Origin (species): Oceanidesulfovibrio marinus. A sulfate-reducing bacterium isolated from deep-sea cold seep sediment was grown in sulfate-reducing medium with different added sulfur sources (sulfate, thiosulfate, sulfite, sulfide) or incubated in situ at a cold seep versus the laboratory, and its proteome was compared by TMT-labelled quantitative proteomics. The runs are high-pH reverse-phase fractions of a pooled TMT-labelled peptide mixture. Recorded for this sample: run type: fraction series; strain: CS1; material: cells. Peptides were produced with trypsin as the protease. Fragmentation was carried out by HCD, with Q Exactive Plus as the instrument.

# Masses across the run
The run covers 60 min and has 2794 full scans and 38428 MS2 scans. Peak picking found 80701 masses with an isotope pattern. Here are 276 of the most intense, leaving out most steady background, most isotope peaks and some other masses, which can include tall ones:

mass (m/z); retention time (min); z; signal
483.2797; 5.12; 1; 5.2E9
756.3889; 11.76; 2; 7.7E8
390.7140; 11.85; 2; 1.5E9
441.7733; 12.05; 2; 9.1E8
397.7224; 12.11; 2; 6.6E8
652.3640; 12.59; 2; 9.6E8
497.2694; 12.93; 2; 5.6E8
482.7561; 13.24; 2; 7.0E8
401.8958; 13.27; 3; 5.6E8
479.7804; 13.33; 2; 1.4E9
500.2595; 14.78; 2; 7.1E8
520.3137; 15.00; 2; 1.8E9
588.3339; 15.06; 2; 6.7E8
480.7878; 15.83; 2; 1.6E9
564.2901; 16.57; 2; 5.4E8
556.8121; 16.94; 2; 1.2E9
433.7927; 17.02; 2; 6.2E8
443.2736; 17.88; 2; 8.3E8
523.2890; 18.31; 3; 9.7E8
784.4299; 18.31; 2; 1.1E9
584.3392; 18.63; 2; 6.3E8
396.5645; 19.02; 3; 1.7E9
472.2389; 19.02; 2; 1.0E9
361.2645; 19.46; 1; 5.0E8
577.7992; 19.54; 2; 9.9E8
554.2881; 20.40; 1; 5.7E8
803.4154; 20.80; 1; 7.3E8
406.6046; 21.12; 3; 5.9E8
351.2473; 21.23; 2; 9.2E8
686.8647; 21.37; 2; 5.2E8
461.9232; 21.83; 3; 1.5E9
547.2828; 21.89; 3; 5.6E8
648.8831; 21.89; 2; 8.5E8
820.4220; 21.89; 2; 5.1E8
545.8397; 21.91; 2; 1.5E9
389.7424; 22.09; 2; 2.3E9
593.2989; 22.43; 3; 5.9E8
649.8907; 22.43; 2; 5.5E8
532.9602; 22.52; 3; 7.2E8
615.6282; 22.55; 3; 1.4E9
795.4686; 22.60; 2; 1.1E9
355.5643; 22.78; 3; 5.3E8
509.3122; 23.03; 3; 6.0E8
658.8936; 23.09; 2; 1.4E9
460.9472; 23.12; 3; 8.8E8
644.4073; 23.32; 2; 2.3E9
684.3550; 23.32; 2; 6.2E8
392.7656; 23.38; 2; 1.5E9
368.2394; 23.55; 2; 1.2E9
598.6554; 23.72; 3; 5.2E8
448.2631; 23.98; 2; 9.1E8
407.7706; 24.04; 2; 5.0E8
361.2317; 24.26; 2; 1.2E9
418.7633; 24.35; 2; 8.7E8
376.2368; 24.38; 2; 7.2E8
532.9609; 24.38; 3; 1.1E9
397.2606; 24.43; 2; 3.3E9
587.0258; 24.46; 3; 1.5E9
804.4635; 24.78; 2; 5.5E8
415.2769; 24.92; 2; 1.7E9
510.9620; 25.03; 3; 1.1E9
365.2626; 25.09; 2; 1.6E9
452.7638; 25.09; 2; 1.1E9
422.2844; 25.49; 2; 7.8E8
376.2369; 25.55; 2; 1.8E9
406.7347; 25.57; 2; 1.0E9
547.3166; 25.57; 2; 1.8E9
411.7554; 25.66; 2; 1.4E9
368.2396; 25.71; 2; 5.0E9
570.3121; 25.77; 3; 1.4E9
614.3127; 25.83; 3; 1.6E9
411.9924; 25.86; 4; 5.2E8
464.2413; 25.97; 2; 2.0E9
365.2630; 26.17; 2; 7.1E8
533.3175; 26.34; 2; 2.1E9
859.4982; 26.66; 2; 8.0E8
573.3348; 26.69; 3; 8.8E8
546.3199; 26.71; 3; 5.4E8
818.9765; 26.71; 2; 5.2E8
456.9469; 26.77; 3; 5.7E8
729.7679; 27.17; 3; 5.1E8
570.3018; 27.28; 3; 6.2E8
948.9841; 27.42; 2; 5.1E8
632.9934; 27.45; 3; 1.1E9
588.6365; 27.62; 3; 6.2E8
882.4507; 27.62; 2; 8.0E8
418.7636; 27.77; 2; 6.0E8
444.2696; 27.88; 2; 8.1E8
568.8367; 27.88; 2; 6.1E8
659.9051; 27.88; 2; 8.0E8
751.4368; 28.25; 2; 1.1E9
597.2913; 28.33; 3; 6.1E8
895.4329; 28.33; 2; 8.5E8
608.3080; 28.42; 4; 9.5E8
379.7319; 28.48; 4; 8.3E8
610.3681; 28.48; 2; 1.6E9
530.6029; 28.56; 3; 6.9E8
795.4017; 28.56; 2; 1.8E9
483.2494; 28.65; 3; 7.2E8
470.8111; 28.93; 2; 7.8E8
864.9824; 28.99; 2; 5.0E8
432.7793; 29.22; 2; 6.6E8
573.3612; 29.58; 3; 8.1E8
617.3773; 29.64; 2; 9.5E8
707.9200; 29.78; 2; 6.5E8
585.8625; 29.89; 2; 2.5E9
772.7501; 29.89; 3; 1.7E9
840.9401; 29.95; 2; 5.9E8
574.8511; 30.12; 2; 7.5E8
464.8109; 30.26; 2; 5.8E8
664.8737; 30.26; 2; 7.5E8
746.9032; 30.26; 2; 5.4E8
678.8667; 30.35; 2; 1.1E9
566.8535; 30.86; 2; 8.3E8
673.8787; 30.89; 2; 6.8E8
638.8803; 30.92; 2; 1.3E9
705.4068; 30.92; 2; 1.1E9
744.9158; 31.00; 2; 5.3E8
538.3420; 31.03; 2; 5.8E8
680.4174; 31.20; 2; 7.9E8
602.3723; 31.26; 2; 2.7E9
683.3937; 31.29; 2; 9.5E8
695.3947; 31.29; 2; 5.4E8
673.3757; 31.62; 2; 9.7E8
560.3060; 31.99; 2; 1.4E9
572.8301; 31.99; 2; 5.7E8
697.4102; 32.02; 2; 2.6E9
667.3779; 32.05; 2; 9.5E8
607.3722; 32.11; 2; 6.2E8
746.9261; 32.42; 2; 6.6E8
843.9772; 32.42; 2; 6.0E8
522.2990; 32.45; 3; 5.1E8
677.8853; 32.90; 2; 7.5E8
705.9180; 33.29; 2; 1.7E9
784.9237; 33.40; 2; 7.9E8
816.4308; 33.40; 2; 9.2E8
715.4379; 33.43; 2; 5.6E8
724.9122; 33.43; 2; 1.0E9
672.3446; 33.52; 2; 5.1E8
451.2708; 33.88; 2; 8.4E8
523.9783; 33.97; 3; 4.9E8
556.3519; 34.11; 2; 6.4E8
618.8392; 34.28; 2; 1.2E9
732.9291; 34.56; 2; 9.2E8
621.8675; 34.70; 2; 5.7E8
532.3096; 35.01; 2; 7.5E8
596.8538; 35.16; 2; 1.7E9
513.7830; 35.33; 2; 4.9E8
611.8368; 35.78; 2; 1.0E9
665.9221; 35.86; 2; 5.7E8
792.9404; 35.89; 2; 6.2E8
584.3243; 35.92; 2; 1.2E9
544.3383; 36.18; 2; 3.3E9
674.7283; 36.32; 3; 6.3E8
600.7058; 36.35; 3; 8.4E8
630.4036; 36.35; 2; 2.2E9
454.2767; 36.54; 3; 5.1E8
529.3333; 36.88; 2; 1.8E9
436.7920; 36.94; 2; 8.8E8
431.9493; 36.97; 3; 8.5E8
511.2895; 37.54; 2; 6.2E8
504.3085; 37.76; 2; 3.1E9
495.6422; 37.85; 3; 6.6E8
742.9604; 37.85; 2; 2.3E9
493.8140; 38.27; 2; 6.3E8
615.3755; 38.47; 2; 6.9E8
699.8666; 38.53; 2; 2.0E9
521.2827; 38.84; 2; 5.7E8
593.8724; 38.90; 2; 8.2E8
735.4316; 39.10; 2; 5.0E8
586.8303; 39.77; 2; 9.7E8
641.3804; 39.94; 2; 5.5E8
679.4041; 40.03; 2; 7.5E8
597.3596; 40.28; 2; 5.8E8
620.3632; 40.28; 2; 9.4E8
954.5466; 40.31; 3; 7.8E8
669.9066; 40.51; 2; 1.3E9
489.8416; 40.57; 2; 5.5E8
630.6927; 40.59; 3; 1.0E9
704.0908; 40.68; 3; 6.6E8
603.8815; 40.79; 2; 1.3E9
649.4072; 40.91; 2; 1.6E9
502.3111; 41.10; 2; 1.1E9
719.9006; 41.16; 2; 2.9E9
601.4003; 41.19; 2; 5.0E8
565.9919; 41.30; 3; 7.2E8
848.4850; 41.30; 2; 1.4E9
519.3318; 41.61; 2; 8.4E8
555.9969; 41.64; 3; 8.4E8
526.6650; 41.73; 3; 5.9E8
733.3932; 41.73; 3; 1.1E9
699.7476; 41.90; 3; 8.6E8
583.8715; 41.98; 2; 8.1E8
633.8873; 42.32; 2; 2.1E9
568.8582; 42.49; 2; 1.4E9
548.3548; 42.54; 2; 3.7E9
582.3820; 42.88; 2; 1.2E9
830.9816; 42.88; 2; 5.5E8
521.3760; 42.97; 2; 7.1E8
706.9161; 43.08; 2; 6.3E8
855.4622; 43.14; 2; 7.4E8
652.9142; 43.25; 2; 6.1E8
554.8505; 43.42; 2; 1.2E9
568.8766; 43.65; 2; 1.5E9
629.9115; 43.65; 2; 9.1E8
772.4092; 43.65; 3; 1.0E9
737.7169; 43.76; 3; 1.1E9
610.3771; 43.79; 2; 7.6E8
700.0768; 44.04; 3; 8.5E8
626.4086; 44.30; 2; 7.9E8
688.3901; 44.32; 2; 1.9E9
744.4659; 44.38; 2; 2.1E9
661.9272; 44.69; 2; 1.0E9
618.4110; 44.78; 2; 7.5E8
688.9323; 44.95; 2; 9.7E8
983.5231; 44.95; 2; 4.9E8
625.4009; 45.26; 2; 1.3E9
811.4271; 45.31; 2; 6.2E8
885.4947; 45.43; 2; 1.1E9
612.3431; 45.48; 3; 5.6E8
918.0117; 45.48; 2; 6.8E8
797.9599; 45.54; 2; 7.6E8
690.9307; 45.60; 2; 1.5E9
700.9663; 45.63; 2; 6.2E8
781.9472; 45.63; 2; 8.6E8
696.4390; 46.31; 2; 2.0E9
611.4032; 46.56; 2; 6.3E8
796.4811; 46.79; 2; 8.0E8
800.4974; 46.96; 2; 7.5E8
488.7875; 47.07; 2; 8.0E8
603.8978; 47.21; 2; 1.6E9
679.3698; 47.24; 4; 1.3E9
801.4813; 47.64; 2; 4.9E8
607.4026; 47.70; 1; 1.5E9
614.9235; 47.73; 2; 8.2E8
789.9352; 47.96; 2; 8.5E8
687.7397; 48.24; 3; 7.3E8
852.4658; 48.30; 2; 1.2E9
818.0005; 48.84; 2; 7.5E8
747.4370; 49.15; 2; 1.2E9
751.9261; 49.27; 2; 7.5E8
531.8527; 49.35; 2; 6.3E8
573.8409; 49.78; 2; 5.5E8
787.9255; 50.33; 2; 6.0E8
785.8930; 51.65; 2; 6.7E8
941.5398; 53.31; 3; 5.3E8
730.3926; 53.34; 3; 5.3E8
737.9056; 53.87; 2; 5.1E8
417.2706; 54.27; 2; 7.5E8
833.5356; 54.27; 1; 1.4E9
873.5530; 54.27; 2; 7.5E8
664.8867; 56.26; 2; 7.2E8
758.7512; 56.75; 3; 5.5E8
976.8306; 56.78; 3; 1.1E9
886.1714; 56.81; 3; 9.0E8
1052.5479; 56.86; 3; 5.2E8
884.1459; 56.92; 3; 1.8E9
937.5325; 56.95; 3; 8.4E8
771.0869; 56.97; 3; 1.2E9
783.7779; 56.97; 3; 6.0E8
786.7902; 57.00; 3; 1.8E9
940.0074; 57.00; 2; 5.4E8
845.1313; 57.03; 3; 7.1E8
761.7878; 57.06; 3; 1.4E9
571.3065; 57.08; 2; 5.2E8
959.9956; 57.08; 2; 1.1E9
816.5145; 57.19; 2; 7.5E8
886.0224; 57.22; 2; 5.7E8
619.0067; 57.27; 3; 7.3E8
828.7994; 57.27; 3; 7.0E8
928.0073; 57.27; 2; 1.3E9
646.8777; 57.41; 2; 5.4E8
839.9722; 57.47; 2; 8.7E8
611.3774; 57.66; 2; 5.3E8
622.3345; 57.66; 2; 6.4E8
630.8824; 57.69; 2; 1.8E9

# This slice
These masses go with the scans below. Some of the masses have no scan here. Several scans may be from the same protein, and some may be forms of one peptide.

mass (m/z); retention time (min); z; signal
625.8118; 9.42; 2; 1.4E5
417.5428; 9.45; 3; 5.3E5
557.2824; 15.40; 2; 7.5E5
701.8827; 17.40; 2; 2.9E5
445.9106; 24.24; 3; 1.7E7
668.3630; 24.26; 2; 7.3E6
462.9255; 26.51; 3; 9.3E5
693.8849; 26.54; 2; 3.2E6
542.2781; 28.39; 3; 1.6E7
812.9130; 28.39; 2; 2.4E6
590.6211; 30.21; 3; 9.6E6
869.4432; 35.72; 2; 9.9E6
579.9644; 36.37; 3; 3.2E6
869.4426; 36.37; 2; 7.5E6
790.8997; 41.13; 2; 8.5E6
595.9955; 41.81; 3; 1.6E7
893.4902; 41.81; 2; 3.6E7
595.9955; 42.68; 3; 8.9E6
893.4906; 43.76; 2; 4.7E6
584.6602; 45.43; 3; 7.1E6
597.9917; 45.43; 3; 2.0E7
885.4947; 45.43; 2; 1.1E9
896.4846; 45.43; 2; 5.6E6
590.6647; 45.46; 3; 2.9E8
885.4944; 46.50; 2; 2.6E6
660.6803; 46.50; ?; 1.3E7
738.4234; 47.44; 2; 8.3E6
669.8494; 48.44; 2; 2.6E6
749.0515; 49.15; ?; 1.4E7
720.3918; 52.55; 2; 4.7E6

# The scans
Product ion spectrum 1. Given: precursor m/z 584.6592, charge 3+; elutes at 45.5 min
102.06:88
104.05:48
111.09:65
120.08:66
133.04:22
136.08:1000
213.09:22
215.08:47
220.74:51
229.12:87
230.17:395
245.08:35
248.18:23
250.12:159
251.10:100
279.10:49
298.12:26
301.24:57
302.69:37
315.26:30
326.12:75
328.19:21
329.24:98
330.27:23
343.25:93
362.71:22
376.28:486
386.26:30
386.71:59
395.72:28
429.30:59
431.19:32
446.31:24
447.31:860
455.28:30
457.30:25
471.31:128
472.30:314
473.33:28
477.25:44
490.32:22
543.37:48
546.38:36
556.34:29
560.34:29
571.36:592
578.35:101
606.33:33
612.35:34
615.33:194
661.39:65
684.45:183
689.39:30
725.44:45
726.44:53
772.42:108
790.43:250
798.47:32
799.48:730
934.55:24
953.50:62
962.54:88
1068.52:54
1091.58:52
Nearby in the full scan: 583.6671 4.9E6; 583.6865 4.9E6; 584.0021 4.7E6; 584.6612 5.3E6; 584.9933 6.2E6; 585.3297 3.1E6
Proposed peptide: [+229.1629]-IEVIDYET[-18.0106]MAK[+229.1629]
Confidence in the match: 90%
Marked peaks:
102.06	immonium E
104.05	immonium M
136.08	immonium Y
213.09	internal ET[-18.0106]
215.08	internal T[-18.0106]M
229.12	internal EV
230.17	whole tag
251.10	internal DY-CO
279.10	internal DY
315.26	a1
328.19	internal VID
343.25	b1
376.28	y1
386.71	y5-H2O++
395.72	y5++
429.30	y2-H2O
447.31	y2
472.30	b2
477.25	y6++
543.37	a3
560.34	y3-H2O
571.36	b3
578.35	y3
661.39	y4
684.45	b4
772.42	y5-H2O
790.43	y5
799.48	b5
934.55	a6
953.50	y6
962.54	b6
1068.52	y7
1091.58	b7

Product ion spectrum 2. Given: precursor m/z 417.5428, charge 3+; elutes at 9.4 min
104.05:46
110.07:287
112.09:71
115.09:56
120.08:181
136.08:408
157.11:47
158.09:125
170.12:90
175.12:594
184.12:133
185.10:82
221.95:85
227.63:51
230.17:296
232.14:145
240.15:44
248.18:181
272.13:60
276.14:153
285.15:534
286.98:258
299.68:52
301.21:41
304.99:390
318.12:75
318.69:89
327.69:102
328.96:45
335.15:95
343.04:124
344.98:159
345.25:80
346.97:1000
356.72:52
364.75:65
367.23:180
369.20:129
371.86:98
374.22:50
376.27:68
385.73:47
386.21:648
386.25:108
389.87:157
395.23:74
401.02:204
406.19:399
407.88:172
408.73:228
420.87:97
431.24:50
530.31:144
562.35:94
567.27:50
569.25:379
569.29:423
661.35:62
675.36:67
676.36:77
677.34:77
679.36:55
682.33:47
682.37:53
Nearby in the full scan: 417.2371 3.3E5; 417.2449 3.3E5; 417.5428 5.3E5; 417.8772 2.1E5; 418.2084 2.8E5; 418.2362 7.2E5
Proposed peptide: [+229.1629]-HSDIYAC[+57.0215]R
Confidence in the match: 99%
Marked peaks:
110.07	immonium H
112.09	immonium R-NH3
136.08	immonium Y
157.11	y1-H2O
158.09	y1-NH3
175.12	y1
184.12	b1++
227.63	b2++
230.17	whole tag
276.14	b3-H2O++
285.15	b3++
318.12	y2-NH3
335.15	y2
367.23	b1
406.19	y3
569.25	y4
569.29	b3
682.33	y5
682.37	b4

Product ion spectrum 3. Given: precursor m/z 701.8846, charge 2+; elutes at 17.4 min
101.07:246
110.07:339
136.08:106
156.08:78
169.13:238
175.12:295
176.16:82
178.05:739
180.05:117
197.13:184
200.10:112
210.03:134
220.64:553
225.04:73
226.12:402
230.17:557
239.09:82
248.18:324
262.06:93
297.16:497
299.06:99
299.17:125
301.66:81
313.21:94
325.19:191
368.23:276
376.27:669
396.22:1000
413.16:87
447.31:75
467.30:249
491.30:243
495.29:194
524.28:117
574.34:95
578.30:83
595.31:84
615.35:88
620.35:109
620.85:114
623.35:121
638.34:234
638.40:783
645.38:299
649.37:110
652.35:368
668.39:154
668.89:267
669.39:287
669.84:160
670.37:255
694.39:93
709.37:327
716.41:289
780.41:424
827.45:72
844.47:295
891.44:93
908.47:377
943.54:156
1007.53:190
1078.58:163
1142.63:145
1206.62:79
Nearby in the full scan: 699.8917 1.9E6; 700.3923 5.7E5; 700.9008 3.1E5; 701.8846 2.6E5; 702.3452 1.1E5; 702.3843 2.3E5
Proposed peptide: VPQAVQAAM[+15.9949]DK[+229.1629]
Confidence in the match: 99%
Marked peaks:
101.07	immonium Q
169.13	a2
197.13	b2
230.17	whole tag
297.16	internal PQA
299.17	internal QAV
325.19	b3
368.23	a4
376.27	y1
396.22	b4
467.30	a5
491.30	y2
495.29	b5
524.28	internal PQAVQ
574.34	y3-CH4SO
595.31	internal PQAVQA
620.35	y10-CH4SO++
620.85	y10-CH4SO++ isotope
623.35	b6
638.34	y3
645.38	y4-CH4SO
652.35	y10++
694.39	b7
709.37	y4
716.41	y5-CH4SO
780.41	y5
844.47	y6-CH4SO
891.44	y6-NH3
908.47	y6
943.54	y7-CH4SO
1007.53	y7
1078.58	y8
1142.63	y9-CH4SO
1206.62	y9

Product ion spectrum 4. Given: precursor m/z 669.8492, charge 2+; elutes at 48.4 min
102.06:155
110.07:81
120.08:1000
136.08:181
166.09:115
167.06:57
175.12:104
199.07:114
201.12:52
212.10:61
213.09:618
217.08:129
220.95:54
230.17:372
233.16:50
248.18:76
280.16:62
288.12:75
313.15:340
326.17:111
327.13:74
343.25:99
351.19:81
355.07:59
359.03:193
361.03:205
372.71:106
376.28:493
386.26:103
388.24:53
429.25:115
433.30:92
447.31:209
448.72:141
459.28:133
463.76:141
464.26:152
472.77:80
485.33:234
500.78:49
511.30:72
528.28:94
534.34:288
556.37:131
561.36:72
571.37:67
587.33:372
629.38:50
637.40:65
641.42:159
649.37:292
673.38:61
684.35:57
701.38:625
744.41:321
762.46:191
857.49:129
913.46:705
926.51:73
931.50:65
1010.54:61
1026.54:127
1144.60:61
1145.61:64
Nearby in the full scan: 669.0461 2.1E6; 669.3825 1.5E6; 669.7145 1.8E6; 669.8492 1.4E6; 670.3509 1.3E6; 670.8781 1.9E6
Proposed peptide: [+229.1629]-GTAQNPDIFF
Confidence in the match: 99%
Marked peaks:
120.08	immonium F
166.09	y1
230.17	whole tag
313.15	y2
326.17	internal PDI
327.13	internal NPD
388.24	b2
459.28	b3
587.33	b4
673.38	a5
684.35	b5-NH3
701.38	b5
913.46	b7
1026.54	b8

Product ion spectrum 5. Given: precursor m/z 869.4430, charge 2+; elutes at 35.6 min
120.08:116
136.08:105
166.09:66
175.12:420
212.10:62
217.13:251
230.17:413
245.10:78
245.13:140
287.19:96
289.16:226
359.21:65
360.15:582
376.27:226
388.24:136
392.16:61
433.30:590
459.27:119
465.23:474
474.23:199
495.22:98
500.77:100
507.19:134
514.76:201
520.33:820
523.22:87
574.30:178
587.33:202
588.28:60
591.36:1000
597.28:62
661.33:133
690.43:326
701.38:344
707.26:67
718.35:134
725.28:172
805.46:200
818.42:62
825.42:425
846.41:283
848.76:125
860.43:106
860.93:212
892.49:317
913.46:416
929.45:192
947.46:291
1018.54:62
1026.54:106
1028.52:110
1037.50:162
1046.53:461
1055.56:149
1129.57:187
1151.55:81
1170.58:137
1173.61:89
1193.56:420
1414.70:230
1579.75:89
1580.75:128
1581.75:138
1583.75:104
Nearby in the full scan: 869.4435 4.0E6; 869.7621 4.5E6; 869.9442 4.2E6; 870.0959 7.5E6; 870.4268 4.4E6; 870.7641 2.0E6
Against scan 4, this peptide measures about 399.19 Da heavier. Shared peaks include that scan's b2, b3, b4, b5, b7 and b8.
Proposed peptide: [+229.1629]-GTAQNPDIFFQ[+0.9840]NR
Confidence in the match: 75%
Alternatives: [+229.1629]-GTAQNPDIFFQN[+0.9840]R [20%]
Marked peaks for the first candidate:
120.08	immonium F
175.12	y1
230.17	whole tag
287.19	b1
289.16	y2
388.24	b2
459.27	b3
587.33	b4
701.38	b5
825.42	y6
860.43	parent-H2O++
860.93	parent-NH3++
913.46	b7
1026.54	b8
1037.50	y8
1151.55	y9
1173.61	b9

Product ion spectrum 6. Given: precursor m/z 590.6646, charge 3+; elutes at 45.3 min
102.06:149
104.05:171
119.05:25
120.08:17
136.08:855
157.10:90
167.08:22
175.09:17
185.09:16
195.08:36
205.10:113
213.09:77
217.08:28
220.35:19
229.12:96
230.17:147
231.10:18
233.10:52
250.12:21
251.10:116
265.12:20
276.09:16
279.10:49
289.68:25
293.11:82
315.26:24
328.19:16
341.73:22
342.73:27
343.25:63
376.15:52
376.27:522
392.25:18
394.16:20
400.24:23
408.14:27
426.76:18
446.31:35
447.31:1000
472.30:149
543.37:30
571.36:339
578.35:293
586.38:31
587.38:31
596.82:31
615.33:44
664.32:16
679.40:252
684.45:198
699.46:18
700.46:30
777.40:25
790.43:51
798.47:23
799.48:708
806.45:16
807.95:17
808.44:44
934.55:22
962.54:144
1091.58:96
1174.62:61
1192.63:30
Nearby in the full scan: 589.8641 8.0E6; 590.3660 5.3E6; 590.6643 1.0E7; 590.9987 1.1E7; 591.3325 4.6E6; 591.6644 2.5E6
Against scan 1, the neutral mass is about 18.02 Da heavier. Recurring here: that scan's b3, b4, b5, b6, b7, y1, y2 and y3. Shifted by that mass: that scan's y4 to 679.40, y5 to 808.44.
Proposed peptide: [+229.1629]-IEVIDYETMAK[+229.1629]
Confidence in the match: 99%
Marked peaks:
102.06	immonium E
104.05	immonium M
136.08	immonium Y
205.10	internal TM-CO
213.09	internal ET-H2O
229.12	internal EV
230.17	whole tag
231.10	internal ET
233.10	internal TM
251.10	internal DY-CO
265.12	internal YE-CO
279.10	internal DY
289.68	y3++
293.11	internal YE
315.26	a1
328.19	internal VID
343.25	b1
376.15	internal YET-H2O
376.27	y1
394.16	internal YET
408.14	internal DYE
447.31	y2
472.30	b2
543.37	a3
571.36	b3
578.35	y3
679.40	y4
684.45	b4
790.43	y5-H2O
799.48	b5
808.44	y5
934.55	a6
962.54	b6
1091.58	b7
1174.62	b8-H2O
1192.63	b8

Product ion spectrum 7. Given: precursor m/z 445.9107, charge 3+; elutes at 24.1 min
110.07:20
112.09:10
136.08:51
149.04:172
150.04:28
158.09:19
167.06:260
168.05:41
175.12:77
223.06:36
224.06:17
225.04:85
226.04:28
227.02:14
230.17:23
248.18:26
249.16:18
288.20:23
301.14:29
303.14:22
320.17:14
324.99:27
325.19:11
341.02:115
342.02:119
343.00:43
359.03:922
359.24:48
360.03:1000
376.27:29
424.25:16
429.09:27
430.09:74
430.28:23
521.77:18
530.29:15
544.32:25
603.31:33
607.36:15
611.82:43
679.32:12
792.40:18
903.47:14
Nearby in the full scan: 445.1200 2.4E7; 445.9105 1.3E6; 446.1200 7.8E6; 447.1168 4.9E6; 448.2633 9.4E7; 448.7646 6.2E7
Proposed peptide: LYRPFDNAALR
Confidence in the match: 90%
Marked peaks:
112.09	immonium R-NH3
136.08	immonium Y
158.09	y1-NH3
175.12	y1
249.16	a2
288.20	y2
359.24	y3
430.28	y4
521.77	y9-NH3++
530.29	y9++
544.32	y5
603.31	y10-NH3++
611.82	y10++
792.40	b6
903.47	y8

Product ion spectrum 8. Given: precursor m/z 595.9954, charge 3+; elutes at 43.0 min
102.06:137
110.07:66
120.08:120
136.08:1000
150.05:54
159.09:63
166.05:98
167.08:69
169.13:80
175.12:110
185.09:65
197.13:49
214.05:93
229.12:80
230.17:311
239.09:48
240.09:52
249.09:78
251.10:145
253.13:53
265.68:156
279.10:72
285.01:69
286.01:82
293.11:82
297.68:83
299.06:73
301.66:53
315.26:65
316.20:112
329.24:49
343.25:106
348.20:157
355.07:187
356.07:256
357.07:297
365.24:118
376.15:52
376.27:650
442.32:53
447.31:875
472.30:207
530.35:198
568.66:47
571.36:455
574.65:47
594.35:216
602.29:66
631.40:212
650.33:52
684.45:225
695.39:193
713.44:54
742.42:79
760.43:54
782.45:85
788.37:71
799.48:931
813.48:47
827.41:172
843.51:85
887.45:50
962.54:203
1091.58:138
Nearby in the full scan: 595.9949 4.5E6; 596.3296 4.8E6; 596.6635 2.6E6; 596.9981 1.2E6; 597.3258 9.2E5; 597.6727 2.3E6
Compared with scan 6, this peptide measures about 15.99 Da heavier. The peaks in common include scan 6's b2, b3, b4, b5, b6, b7, y1 and y2. Moved by the same mass, divided by the ion's charge: scan 6's y3 to 594.35, y3++ to 297.68, y4 to 695.39.
Proposed peptide: [+229.1629]-IEVIDYETM[+15.9949]AK[+229.1629]
Confidence in the match: 99%
Marked peaks:
102.06	immonium E
136.08	immonium Y
229.12	internal EV
230.17	whole tag
249.09	internal TM[+15.9949]
251.10	internal DY-CO
265.68	y3-CH4SO++
279.10	internal DY
293.11	internal YE
297.68	y3++
315.26	a1
316.20	y4-CH4SO++
343.25	b1
348.20	y4++
376.27	y1
447.31	y2
472.30	b2
530.35	y3-CH4SO
571.36	b3
594.35	y3
631.40	y4-CH4SO
684.45	b4
695.39	y4
760.43	y5-CH4SO
799.48	b5
962.54	b6
1091.58	b7

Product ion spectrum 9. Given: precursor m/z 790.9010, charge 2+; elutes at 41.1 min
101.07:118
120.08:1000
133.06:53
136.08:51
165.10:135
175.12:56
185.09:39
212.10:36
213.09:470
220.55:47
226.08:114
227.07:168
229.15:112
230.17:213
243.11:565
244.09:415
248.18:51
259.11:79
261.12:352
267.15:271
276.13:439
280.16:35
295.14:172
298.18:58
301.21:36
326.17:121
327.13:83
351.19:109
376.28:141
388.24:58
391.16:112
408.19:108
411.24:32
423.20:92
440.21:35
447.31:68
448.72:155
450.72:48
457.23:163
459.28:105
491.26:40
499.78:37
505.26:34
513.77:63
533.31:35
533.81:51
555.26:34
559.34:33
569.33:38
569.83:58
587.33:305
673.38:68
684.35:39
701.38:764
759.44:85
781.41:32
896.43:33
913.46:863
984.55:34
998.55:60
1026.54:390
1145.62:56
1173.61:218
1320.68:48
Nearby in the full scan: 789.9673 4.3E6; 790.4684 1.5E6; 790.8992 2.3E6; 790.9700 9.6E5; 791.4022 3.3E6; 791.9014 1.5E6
Compared with scan 4, the neutral mass is about 242.10 Da heavier. Shared peaks include scan 4's b2, b3, b4, b5, b7 and b8. Moved by the same mass: scan 4's y1 to 408.19 (y3 here), y2 to 555.26 (y4 here).
Proposed peptide: [+229.1629]-GTAQNPDIFFQN
Confidence in the match: 99%
Marked peaks:
101.07	immonium Q
120.08	immonium F
133.06	y1
185.09	internal PD-CO
212.10	internal NP
213.09	internal PD
230.17	whole tag
243.11	y2-H2O
244.09	y2-NH3
261.12	y2
267.15	internal FF-CO
276.13	internal FQ
295.14	internal FF
326.17	internal PDI
327.13	internal NPD
388.24	b2
391.16	y3-NH3
408.19	y3
423.20	internal FFQ
440.21	internal NPDI
459.28	b3
555.26	y4
559.34	a4
569.33	b4-H2O
587.33	b4
673.38	a5
684.35	b5-NH3
701.38	b5
781.41	b6-NH3
896.43	b7-NH3
913.46	b7
998.55	a8
1026.54	b8
1145.62	a9
1173.61	b9
1320.68	b10

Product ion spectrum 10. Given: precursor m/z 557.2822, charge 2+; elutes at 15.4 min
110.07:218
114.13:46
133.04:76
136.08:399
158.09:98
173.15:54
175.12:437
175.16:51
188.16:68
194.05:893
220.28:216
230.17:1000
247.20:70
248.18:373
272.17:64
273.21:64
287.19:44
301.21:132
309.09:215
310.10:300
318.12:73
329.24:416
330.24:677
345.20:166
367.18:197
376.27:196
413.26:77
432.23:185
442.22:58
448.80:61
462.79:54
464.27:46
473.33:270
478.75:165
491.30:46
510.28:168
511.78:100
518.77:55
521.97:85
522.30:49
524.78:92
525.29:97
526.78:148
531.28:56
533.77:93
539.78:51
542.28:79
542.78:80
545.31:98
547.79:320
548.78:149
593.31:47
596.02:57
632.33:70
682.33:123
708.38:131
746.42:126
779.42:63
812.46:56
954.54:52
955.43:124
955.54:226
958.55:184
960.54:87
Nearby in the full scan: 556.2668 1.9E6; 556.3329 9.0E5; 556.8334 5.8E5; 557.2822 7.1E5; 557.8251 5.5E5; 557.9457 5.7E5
Compared with scan 2, the neutral mass is about 137.06 Da lighter. Shared peaks include scan 2's y1 and y5. Moved by the same mass: that scan's b3 to 432.23 (b2 here), b4 to 545.31 (b3 here).
Proposed peptide: [+229.1629]-SDIYAC[+57.0215]R
Confidence in the match: 60%
Alternatives: other [40%]
Marked peaks:
133.04	immonium C(cam)
136.08	immonium Y
158.09	y1-NH3
175.12	y1
230.17	whole tag
318.12	y2-NH3
432.23	b2
545.31	b3
682.33	y5
708.38	b4
779.42	b5

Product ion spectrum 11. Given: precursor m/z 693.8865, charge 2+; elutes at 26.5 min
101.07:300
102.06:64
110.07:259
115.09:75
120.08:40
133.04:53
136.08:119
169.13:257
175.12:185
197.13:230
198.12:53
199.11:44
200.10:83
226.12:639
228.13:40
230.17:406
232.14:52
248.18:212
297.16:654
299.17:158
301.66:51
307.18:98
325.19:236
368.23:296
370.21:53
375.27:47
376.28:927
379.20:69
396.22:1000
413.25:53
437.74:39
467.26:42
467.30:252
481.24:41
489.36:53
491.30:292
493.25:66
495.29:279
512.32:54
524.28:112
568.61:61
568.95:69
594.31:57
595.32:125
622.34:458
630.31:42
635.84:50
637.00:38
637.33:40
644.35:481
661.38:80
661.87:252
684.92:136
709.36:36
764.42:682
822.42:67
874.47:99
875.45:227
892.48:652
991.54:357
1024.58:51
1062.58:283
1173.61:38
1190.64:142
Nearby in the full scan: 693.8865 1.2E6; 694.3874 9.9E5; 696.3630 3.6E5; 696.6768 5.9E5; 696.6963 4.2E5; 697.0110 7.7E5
Against scan 3, this peptide measures about 16.00 Da lighter. The peaks in common include scan 3's b2, b3, b4, b5, y1 and y2. Moved by the same mass: scan 3's y3 to 622.34, y5 to 764.42, y6 to 892.48, y7 to 991.54, y8 to 1062.58.
Proposed peptide: VPQAVQAAMDK[+229.1629]
Confidence in the match: 99%
Marked peaks:
101.07	immonium Q
169.13	a2
197.13	b2
198.12	internal PQ-CO
200.10	internal QA
226.12	internal PQ
228.13	internal VQ
230.17	whole tag
297.16	internal PQA
299.17	internal QAV
307.18	b3-H2O
325.19	b3
368.23	a4
370.21	internal AVQA
376.28	y1
379.20	b4-NH3
396.22	b4
437.74	y6-H2O++
467.30	a5
491.30	y2
495.29	b5
524.28	internal PQAVQ
595.32	internal PQAVQA
622.34	y3
635.84	y10-NH3++
644.35	y10++
764.42	y5
874.47	y6-H2O
875.45	y6-NH3
892.48	y6
991.54	y7
1062.58	y8
1173.61	y9-NH3
1190.64	y9

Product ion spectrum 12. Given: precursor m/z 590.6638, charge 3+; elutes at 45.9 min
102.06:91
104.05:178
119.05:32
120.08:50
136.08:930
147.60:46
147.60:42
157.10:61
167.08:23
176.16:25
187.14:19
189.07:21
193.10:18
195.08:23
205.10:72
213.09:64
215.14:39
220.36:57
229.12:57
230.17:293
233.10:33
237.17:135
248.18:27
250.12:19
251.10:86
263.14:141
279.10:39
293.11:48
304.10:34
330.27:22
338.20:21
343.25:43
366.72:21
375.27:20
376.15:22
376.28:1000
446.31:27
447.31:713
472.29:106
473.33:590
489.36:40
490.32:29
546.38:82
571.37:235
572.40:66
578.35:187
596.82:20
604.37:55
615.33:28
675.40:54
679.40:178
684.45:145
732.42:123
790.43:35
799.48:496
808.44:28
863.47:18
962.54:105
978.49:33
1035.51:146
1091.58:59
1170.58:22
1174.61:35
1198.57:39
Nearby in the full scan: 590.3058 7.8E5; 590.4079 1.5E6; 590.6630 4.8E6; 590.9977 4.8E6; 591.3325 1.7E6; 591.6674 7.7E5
Same precursor as scan 6. Recurring here: scan 6's b5, b6, b7, y1, y2, y3, y4 and y5.
Proposed peptide: [+229.1629]-IEVIDYETMAK[+229.1629]
Confidence in the match: 99%
Marked peaks:
102.06	immonium E
104.05	immonium M
136.08	immonium Y
205.10	internal TM-CO
229.12	internal EV
230.17	whole tag
233.10	internal TM
251.10	internal DY-CO
279.10	internal DY
293.11	internal YE
343.25	b1
376.28	y1
447.31	y2
472.29	b2
571.37	b3
578.35	y3
679.40	y4
684.45	b4
790.43	y5-H2O
799.48	b5
808.44	y5
962.54	b6
1091.58	b7
1174.61	b8-H2O

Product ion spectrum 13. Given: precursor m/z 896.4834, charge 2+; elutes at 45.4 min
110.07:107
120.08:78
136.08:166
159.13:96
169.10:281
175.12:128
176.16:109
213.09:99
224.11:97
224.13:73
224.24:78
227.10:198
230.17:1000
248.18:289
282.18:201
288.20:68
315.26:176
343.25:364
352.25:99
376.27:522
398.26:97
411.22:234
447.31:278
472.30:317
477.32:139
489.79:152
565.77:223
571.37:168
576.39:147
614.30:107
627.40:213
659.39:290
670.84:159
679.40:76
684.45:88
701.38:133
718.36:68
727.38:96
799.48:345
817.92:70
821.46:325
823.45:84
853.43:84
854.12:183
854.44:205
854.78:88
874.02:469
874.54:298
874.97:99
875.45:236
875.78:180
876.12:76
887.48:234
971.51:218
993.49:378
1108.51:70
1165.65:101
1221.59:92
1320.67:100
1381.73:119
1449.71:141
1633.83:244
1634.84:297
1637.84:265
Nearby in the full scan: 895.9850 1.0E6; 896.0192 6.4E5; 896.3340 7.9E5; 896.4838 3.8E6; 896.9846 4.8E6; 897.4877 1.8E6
Relative to scan 6, the neutral mass is about 21.98 Da heavier. The peaks in common include scan 6's b1, b2, b3, b4, y1, y2 and y4. Moved by the same mass: scan 6's b5 to 821.46.
Proposed peptide: [+229.1629]-IEVIDYETMAK[+229.1629] with a sodium ion in place of a proton (+21.982 Da) (unlocalised)
Confidence in the match: 90%
Marked peaks:
136.08	immonium Y
230.17	whole tag
315.26	a1
343.25	b1
376.27	y1
447.31	y2
472.30	b2
571.37	b3
679.40	y4
684.45	b4
821.46	b5
887.48	parent-H2O++
971.51	y6
1108.51	y7
1221.59	y8
1320.67	y9
1449.71	y10

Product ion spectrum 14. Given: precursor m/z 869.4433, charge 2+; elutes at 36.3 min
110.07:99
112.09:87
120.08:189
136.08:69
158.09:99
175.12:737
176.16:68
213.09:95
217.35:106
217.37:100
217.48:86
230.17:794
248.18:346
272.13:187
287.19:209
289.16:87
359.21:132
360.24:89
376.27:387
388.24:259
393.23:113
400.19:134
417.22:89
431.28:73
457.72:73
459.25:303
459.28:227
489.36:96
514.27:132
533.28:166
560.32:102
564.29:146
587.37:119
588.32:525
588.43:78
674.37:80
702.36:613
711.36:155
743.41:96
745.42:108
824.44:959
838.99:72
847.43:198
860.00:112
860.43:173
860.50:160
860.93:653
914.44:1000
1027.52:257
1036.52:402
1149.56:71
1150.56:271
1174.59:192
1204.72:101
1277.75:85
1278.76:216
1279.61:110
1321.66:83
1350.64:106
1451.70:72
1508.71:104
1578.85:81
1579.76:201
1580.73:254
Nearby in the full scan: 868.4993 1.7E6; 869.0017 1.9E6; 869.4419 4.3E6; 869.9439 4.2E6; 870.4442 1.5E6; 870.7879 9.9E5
Proposed peptide: [+229.1629]-GTAQ[+0.9840]NPDIFFQNR
Confidence in the match: 99%
Marked peaks:
112.09	immonium R-NH3
120.08	immonium F
158.09	y1-NH3
175.12	y1
213.09	internal PD
230.17	whole tag
272.13	y2-NH3
287.19	b1
289.16	y2
360.24	a2
388.24	b2
400.19	y3-NH3
417.22	y3
431.28	a3
459.28	b3
560.32	a4
564.29	y4
588.32	b4
674.37	a5
702.36	b5
711.36	y5
824.44	y6
860.43	parent-H2O++
860.93	parent-NH3++
914.44	b7
1027.52	b8
1036.52	y8
1150.56	y9
1174.59	b9
1279.61	y10
1321.66	b10
1350.64	y11
1451.70	y12

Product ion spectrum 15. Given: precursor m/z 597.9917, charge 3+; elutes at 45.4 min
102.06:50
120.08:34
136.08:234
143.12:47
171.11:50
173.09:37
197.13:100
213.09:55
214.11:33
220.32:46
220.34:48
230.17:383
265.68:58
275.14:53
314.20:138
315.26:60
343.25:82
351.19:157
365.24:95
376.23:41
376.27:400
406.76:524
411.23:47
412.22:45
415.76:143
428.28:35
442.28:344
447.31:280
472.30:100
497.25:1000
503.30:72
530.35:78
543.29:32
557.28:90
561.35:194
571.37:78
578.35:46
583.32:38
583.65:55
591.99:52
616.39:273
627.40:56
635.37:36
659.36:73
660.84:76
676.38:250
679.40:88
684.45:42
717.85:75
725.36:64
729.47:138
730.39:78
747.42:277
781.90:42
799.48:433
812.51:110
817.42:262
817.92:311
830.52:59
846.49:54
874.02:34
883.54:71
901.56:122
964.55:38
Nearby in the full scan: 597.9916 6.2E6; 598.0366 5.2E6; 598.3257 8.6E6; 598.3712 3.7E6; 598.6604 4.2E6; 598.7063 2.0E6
Same neutral mass as scan 13, in a different charge state and at about the same time. A modification may sit on another residue here, which would move the fragments between the two sites. Recurring here: that scan's b1, b2, b3, b4, y1, y2 and y4.
Proposed peptide: [+229.1629]-IEVIDYETMAK[+229.1629] plus a sodium ion in place of a proton (+21.982 Da), site not determined
Confidence in the match: 90%
Marked peaks:
102.06	immonium E
136.08	immonium Y
230.17	whole tag
315.26	a1
343.25	b1
376.27	y1
447.31	y2
472.30	b2
497.25	y6++
571.37	b3
578.35	y3
591.99	parent-H2O+++
660.84	y9++
679.40	y4
684.45	b4
725.36	y10++
799.48	b5

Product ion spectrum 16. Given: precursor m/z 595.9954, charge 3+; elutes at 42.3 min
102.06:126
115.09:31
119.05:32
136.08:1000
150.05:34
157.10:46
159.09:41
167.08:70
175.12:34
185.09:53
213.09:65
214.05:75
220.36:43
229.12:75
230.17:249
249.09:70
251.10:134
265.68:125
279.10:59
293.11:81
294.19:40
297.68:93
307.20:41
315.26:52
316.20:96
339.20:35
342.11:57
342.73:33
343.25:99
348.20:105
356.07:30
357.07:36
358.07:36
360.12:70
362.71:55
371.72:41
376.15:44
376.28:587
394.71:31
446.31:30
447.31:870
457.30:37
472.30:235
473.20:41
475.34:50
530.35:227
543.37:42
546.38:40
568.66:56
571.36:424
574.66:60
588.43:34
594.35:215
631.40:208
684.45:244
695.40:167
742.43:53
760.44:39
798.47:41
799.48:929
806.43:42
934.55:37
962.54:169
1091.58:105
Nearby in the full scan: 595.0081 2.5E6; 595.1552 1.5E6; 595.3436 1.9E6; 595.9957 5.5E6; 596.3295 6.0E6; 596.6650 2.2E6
The same precursor as scan 8. Shared peaks include scan 8's b6, b7, y1, y2, y3, y3++, y4 and y4++.
Proposed peptide: [+229.1629]-IEVIDYETM[+15.9949]AK[+229.1629]
Confidence in the match: 99%
Marked peaks:
102.06	immonium E
136.08	immonium Y
229.12	internal EV
230.17	whole tag
249.09	internal TM[+15.9949]
251.10	internal DY-CO
265.68	y3-CH4SO++
279.10	internal DY
293.11	internal YE
297.68	y3++
315.26	a1
316.20	y4-CH4SO++
339.20	y4-H2O++
343.25	b1
348.20	y4++
376.28	y1
447.31	y2
472.30	b2
530.35	y3-CH4SO
543.37	a3
571.36	b3
574.66	parent-CH4SO+++
594.35	y3
631.40	y4-CH4SO
684.45	b4
695.40	y4
760.44	y5-CH4SO
799.48	b5
806.43	y5-H2O
934.55	a6
962.54	b6
1091.58	b7

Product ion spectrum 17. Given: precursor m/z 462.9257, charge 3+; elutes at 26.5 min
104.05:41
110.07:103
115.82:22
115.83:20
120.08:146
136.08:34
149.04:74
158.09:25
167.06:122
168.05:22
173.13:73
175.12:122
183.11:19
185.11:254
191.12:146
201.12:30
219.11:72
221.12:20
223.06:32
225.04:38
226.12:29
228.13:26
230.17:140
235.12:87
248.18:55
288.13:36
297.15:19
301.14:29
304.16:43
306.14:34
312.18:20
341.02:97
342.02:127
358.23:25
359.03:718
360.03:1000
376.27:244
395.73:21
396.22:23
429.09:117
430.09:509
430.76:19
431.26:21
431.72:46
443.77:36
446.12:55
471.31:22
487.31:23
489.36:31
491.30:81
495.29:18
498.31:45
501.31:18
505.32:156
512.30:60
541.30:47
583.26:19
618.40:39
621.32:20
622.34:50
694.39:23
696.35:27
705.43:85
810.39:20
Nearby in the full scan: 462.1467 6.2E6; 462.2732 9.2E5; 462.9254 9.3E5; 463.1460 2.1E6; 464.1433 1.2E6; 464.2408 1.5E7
The same neutral mass as scan 11, at another charge and at about the same time. Recurring here: scan 11's b4, b5, y1, y2 and y3.
Proposed peptide: VPQAVQAAMDK[+229.1629]
Confidence in the match: 85%
Alternatives: other [15%]
Marked peaks:
104.05	immonium M
230.17	whole tag
376.27	y1
396.22	b4
491.30	y2
495.29	b5
622.34	y3
694.39	b7

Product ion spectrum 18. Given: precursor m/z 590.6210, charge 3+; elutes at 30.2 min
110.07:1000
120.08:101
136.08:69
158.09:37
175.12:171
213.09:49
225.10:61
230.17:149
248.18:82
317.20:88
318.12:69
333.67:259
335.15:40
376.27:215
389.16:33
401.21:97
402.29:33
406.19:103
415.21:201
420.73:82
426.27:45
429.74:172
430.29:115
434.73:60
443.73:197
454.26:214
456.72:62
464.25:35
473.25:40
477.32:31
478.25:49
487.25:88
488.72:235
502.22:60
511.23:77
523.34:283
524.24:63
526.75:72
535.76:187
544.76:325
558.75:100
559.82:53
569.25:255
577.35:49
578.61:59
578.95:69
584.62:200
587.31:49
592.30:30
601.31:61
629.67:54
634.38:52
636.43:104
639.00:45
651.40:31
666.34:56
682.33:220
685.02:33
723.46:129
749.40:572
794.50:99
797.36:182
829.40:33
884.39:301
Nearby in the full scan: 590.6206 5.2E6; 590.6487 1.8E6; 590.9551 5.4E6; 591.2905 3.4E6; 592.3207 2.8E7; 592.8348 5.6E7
Compared with scan 2, this peptide measures about 519.23 Da heavier. Recurring here: that scan's y1, y2, y3, y4 and y5. Moved by the same mass, divided by the ion's charge: that scan's b1++ to 443.73 (b6++ here), b2++ to 487.25 (b7++ here), b3++ to 544.76 (b8++ here).
Proposed peptide: [+229.1629]-SIFGDHSDIYAC[+57.0215]R
Confidence in the match: 99%
Marked peaks:
110.07	immonium H
120.08	immonium F
136.08	immonium Y
158.09	y1-NH3
175.12	y1
225.10	internal HS
230.17	whole tag
317.20	b1
318.12	y2-NH3
335.15	y2
389.16	y3-NH3
402.29	a2
406.19	y3
430.29	b2
434.73	b6-H2O++
443.73	b6++
478.25	b7-H2O++
487.25	b7++
502.22	y8-H2O++
511.23	y8++
535.76	b8-H2O++
544.76	b8++
569.25	y4
577.35	b3
584.62	parent-H2O+++
592.30	b9-H2O++
601.31	b9++
634.38	b4
682.33	y5
749.40	b5
797.36	y6
884.39	y7

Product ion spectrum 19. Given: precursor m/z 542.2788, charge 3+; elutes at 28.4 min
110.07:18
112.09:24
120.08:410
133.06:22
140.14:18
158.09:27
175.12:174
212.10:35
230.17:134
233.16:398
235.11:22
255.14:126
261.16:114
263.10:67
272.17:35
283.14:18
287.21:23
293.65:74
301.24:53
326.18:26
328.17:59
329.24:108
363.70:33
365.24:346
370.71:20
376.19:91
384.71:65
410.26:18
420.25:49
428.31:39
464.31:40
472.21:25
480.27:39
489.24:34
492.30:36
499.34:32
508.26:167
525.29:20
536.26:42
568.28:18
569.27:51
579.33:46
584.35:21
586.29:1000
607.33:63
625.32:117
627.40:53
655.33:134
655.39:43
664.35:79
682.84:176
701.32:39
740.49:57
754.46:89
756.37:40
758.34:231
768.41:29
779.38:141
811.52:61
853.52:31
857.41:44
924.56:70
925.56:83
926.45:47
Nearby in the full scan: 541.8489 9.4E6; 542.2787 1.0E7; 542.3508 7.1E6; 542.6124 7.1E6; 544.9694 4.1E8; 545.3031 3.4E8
Proposed peptide: [+229.1629]-LFDYVGDPNAER
Confidence in the match: 99%
Marked peaks:
112.09	immonium R-NH3
120.08	immonium F
158.09	y1-NH3
175.12	y1
230.17	whole tag
283.14	internal PNA
293.65	y5++
472.21	y4-NH3
489.24	y4
568.28	y5-H2O
569.27	y5-NH3
586.29	y5
701.32	y6
758.34	y7
768.41	b4
857.41	y8

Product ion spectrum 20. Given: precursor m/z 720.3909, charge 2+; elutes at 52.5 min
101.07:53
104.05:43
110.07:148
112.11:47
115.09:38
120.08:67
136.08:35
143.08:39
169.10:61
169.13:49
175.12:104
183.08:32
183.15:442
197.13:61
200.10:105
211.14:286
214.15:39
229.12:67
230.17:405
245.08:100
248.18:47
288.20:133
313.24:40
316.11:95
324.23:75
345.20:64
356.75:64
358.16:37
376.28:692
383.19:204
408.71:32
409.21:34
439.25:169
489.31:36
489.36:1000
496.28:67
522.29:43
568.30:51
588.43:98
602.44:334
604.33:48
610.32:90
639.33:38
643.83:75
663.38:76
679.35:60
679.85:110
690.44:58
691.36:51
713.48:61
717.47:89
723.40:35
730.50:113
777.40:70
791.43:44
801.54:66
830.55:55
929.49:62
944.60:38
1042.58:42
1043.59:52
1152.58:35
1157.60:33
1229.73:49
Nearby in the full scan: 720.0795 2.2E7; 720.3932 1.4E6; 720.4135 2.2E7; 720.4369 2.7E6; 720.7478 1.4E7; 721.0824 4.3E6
Proposed peptide: [+229.1629]-N[+0.9840]IFGDFVEIR
Confidence in the match: 30%
Alternatives: other [70%]
Marked peaks:
120.08	immonium F
175.12	y1
230.17	whole tag
288.20	y2
345.20	b1
409.21	y7-H2O++
663.38	y5
777.40	b5
1152.58	b8

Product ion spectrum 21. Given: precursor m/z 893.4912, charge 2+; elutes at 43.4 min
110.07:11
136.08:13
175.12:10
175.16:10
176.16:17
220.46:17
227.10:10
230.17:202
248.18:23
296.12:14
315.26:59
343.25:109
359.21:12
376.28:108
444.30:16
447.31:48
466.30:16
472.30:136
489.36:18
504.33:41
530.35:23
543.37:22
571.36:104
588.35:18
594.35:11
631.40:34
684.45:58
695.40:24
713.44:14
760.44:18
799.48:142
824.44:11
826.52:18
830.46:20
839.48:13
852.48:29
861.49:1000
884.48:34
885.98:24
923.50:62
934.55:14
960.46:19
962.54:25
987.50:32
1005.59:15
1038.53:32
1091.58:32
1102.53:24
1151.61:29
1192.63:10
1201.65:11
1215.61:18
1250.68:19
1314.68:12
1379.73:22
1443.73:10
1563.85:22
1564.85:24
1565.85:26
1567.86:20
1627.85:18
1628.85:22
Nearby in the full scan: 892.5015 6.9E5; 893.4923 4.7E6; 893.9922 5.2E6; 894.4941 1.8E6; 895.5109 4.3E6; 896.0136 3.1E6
The same neutral mass as scan 8, at another charge and at about the same time. Recurring here: that scan's b4, b5, b6, b7, y1, y2, y3 and y4.
Proposed peptide: [+229.1629]-IEVIDYETM[+15.9949]AK[+229.1629]
Confidence in the match: 99%
Marked peaks:
136.08	immonium Y
230.17	whole tag
315.26	a1
343.25	b1
376.28	y1
444.30	a2
447.31	y2
472.30	b2
530.35	y3-CH4SO
543.37	a3
571.36	b3
594.35	y3
631.40	y4-CH4SO
684.45	b4
695.40	y4
760.44	y5-CH4SO
799.48	b5
824.44	y5
861.49	parent-CH4SO++
884.48	parent-H2O++
923.50	y6-CH4SO
934.55	a6
962.54	b6
987.50	y6
1038.53	y7-CH4SO
1091.58	b7
1102.53	y7
1151.61	y8-CH4SO
1192.63	b8
1215.61	y8
1250.68	y9-CH4SO
1314.68	y9
1379.73	y10-CH4SO
1443.73	y10

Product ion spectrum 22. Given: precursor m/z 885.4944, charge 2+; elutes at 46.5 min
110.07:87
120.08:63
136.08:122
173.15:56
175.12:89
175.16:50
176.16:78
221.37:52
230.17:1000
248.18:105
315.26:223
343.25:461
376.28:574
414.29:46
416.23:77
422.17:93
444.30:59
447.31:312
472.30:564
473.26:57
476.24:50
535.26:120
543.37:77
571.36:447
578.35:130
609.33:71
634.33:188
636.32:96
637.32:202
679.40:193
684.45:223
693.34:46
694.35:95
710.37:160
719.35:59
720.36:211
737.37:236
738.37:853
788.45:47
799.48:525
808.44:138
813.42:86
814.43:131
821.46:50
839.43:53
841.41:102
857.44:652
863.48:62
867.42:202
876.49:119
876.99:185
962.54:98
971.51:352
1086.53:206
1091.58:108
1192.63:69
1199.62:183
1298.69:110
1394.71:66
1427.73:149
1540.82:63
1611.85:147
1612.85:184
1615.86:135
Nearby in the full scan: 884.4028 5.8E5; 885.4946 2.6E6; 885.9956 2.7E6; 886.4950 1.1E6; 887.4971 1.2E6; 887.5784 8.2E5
The same neutral mass as scan 6, in a different charge state. Shared peaks include that scan's b6, b7, b8, y1, y2, y3, y4 and y5.
Proposed peptide: [+229.1629]-IEVIDYETMAK[+229.1629]
Confidence in the match: 99%
Marked peaks:
136.08	immonium Y
230.17	whole tag
315.26	a1
343.25	b1
376.28	y1
444.30	a2
447.31	y2
472.30	b2
535.26	y7-NH3++
543.37	a3
571.36	b3
578.35	y3
679.40	y4
684.45	b4
799.48	b5
808.44	y5
876.49	parent-H2O++
876.99	parent-H2O++ isotope
962.54	b6
971.51	y6
1086.53	y7
1091.58	b7
1192.63	b8
1199.62	y8
1298.69	y9
1394.71	b10
1427.73	y10

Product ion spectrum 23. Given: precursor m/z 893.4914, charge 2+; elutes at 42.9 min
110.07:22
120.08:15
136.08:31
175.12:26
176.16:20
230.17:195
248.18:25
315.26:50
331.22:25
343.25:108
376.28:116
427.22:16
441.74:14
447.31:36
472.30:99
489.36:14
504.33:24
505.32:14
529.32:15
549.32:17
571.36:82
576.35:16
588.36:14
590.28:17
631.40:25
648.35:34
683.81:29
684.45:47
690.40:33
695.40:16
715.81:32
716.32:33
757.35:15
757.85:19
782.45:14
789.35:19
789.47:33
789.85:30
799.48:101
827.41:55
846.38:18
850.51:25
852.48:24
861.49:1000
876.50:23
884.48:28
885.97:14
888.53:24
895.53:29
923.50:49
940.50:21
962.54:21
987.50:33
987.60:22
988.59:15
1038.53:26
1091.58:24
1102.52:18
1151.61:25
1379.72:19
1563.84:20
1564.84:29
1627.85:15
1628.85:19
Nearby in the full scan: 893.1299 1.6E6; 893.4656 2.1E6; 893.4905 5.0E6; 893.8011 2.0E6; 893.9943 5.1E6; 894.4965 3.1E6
The same precursor as scan 21. Recurring here: scan 21's b5, b6, b7, y1, y2, y4, y6 and y7.
Proposed peptide: [+229.1629]-IEVIDYETM[+15.9949]AK[+229.1629]
Confidence in the match: 99%
Marked peaks:
136.08	immonium Y
230.17	whole tag
315.26	a1
343.25	b1
376.28	y1
447.31	y2
472.30	b2
571.36	b3
684.45	b4
695.40	y4
799.48	b5
861.49	parent-CH4SO++
884.48	parent-H2O++
923.50	y6-CH4SO
962.54	b6
987.50	y6
1038.53	y7-CH4SO
1091.58	b7
1102.52	y7
1151.61	y8-CH4SO
1379.72	y10-CH4SO
Looks chimeric with: [+229.1629]-AEFAPHM[+15.9949]DNGDFIVVVNAEK[+229.1629] (3+, m/z 893.13): y2 505.32, y3 576.35, b4 648.35, y4 690.40, y5 789.47, y6 888.53, y7 987.60

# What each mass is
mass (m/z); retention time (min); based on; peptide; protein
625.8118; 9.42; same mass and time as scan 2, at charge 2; [+229.1629]-HSDIYAC[+57.0215]R; nifJ
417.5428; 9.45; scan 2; [+229.1629]-HSDIYAC[+57.0215]R; nifJ
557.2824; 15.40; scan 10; [+229.1629]-SDIYAC[+57.0215]R (uncertain); nifJ, if the peptide is right
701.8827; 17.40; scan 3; VPQAVQAAM[+15.9949]DK[+229.1629]; nifJ
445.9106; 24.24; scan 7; LYRPFDNAALR; nifJ
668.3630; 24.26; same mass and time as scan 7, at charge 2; LYRPFDNAALR; nifJ
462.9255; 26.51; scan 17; VPQAVQAAMDK[+229.1629]; nifJ
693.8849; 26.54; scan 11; VPQAVQAAMDK[+229.1629]; nifJ
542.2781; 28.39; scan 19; [+229.1629]-LFDYVGDPNAER; nifJ
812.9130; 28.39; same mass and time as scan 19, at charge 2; [+229.1629]-LFDYVGDPNAER; nifJ
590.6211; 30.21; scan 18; [+229.1629]-SIFGDHSDIYAC[+57.0215]R; nifJ
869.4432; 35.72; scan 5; [+229.1629]-GTAQNPDIFFQ[+0.9840]NR (site uncertain); nifJ
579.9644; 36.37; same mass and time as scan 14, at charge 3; [+229.1629]-GTAQ[+0.9840]NPDIFFQNR; nifJ
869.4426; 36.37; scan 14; [+229.1629]-GTAQ[+0.9840]NPDIFFQNR; nifJ
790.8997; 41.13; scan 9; [+229.1629]-GTAQNPDIFFQN; nifJ
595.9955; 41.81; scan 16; [+229.1629]-IEVIDYETM[+15.9949]AK[+229.1629]; nifJ
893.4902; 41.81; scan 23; [+229.1629]-IEVIDYETM[+15.9949]AK[+229.1629]; nifJ
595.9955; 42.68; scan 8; [+229.1629]-IEVIDYETM[+15.9949]AK[+229.1629]; nifJ
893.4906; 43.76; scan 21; [+229.1629]-IEVIDYETM[+15.9949]AK[+229.1629]; nifJ
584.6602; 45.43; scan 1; [+229.1629]-IEVIDYET[-18.0106]MAK[+229.1629]; nifJ
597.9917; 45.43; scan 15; [+229.1629]-IEVIDYETMAK[+229.1629] plus a sodium ion in place of a proton (+21.982 Da), site not determined; nifJ
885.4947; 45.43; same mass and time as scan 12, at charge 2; [+229.1629]-IEVIDYETMAK[+229.1629]; nifJ
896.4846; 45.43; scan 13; [+229.1629]-IEVIDYETMAK[+229.1629] plus a sodium ion in place of a proton (+21.982 Da), site not determined; nifJ
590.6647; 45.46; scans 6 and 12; [+229.1629]-IEVIDYETMAK[+229.1629]; nifJ
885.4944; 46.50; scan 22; [+229.1629]-IEVIDYETMAK[+229.1629]; nifJ
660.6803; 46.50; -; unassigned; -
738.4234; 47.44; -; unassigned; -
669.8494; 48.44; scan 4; [+229.1629]-GTAQNPDIFF; nifJ
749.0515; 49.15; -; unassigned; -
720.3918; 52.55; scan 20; [+229.1629]-N[+0.9840]IFGDFVEIR (only a guess); nifJ, if the peptide is right

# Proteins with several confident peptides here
- Scans 1, 2, 3, 4, 5, 6, 7, 8, 9, 11, 12, 13, 14, 15, 16, 17, 18, 19, 21, 22 and 23: 9 peptides of Pyruvate:ferredoxin oxidoreductase (nifJ, A0ABX6NC80). These scans cover residues 122-134, 183-193, 217-229, 239-249, 260-271 and 304-314 of its 1219 residues. Scans 10 and 20 may belong here too.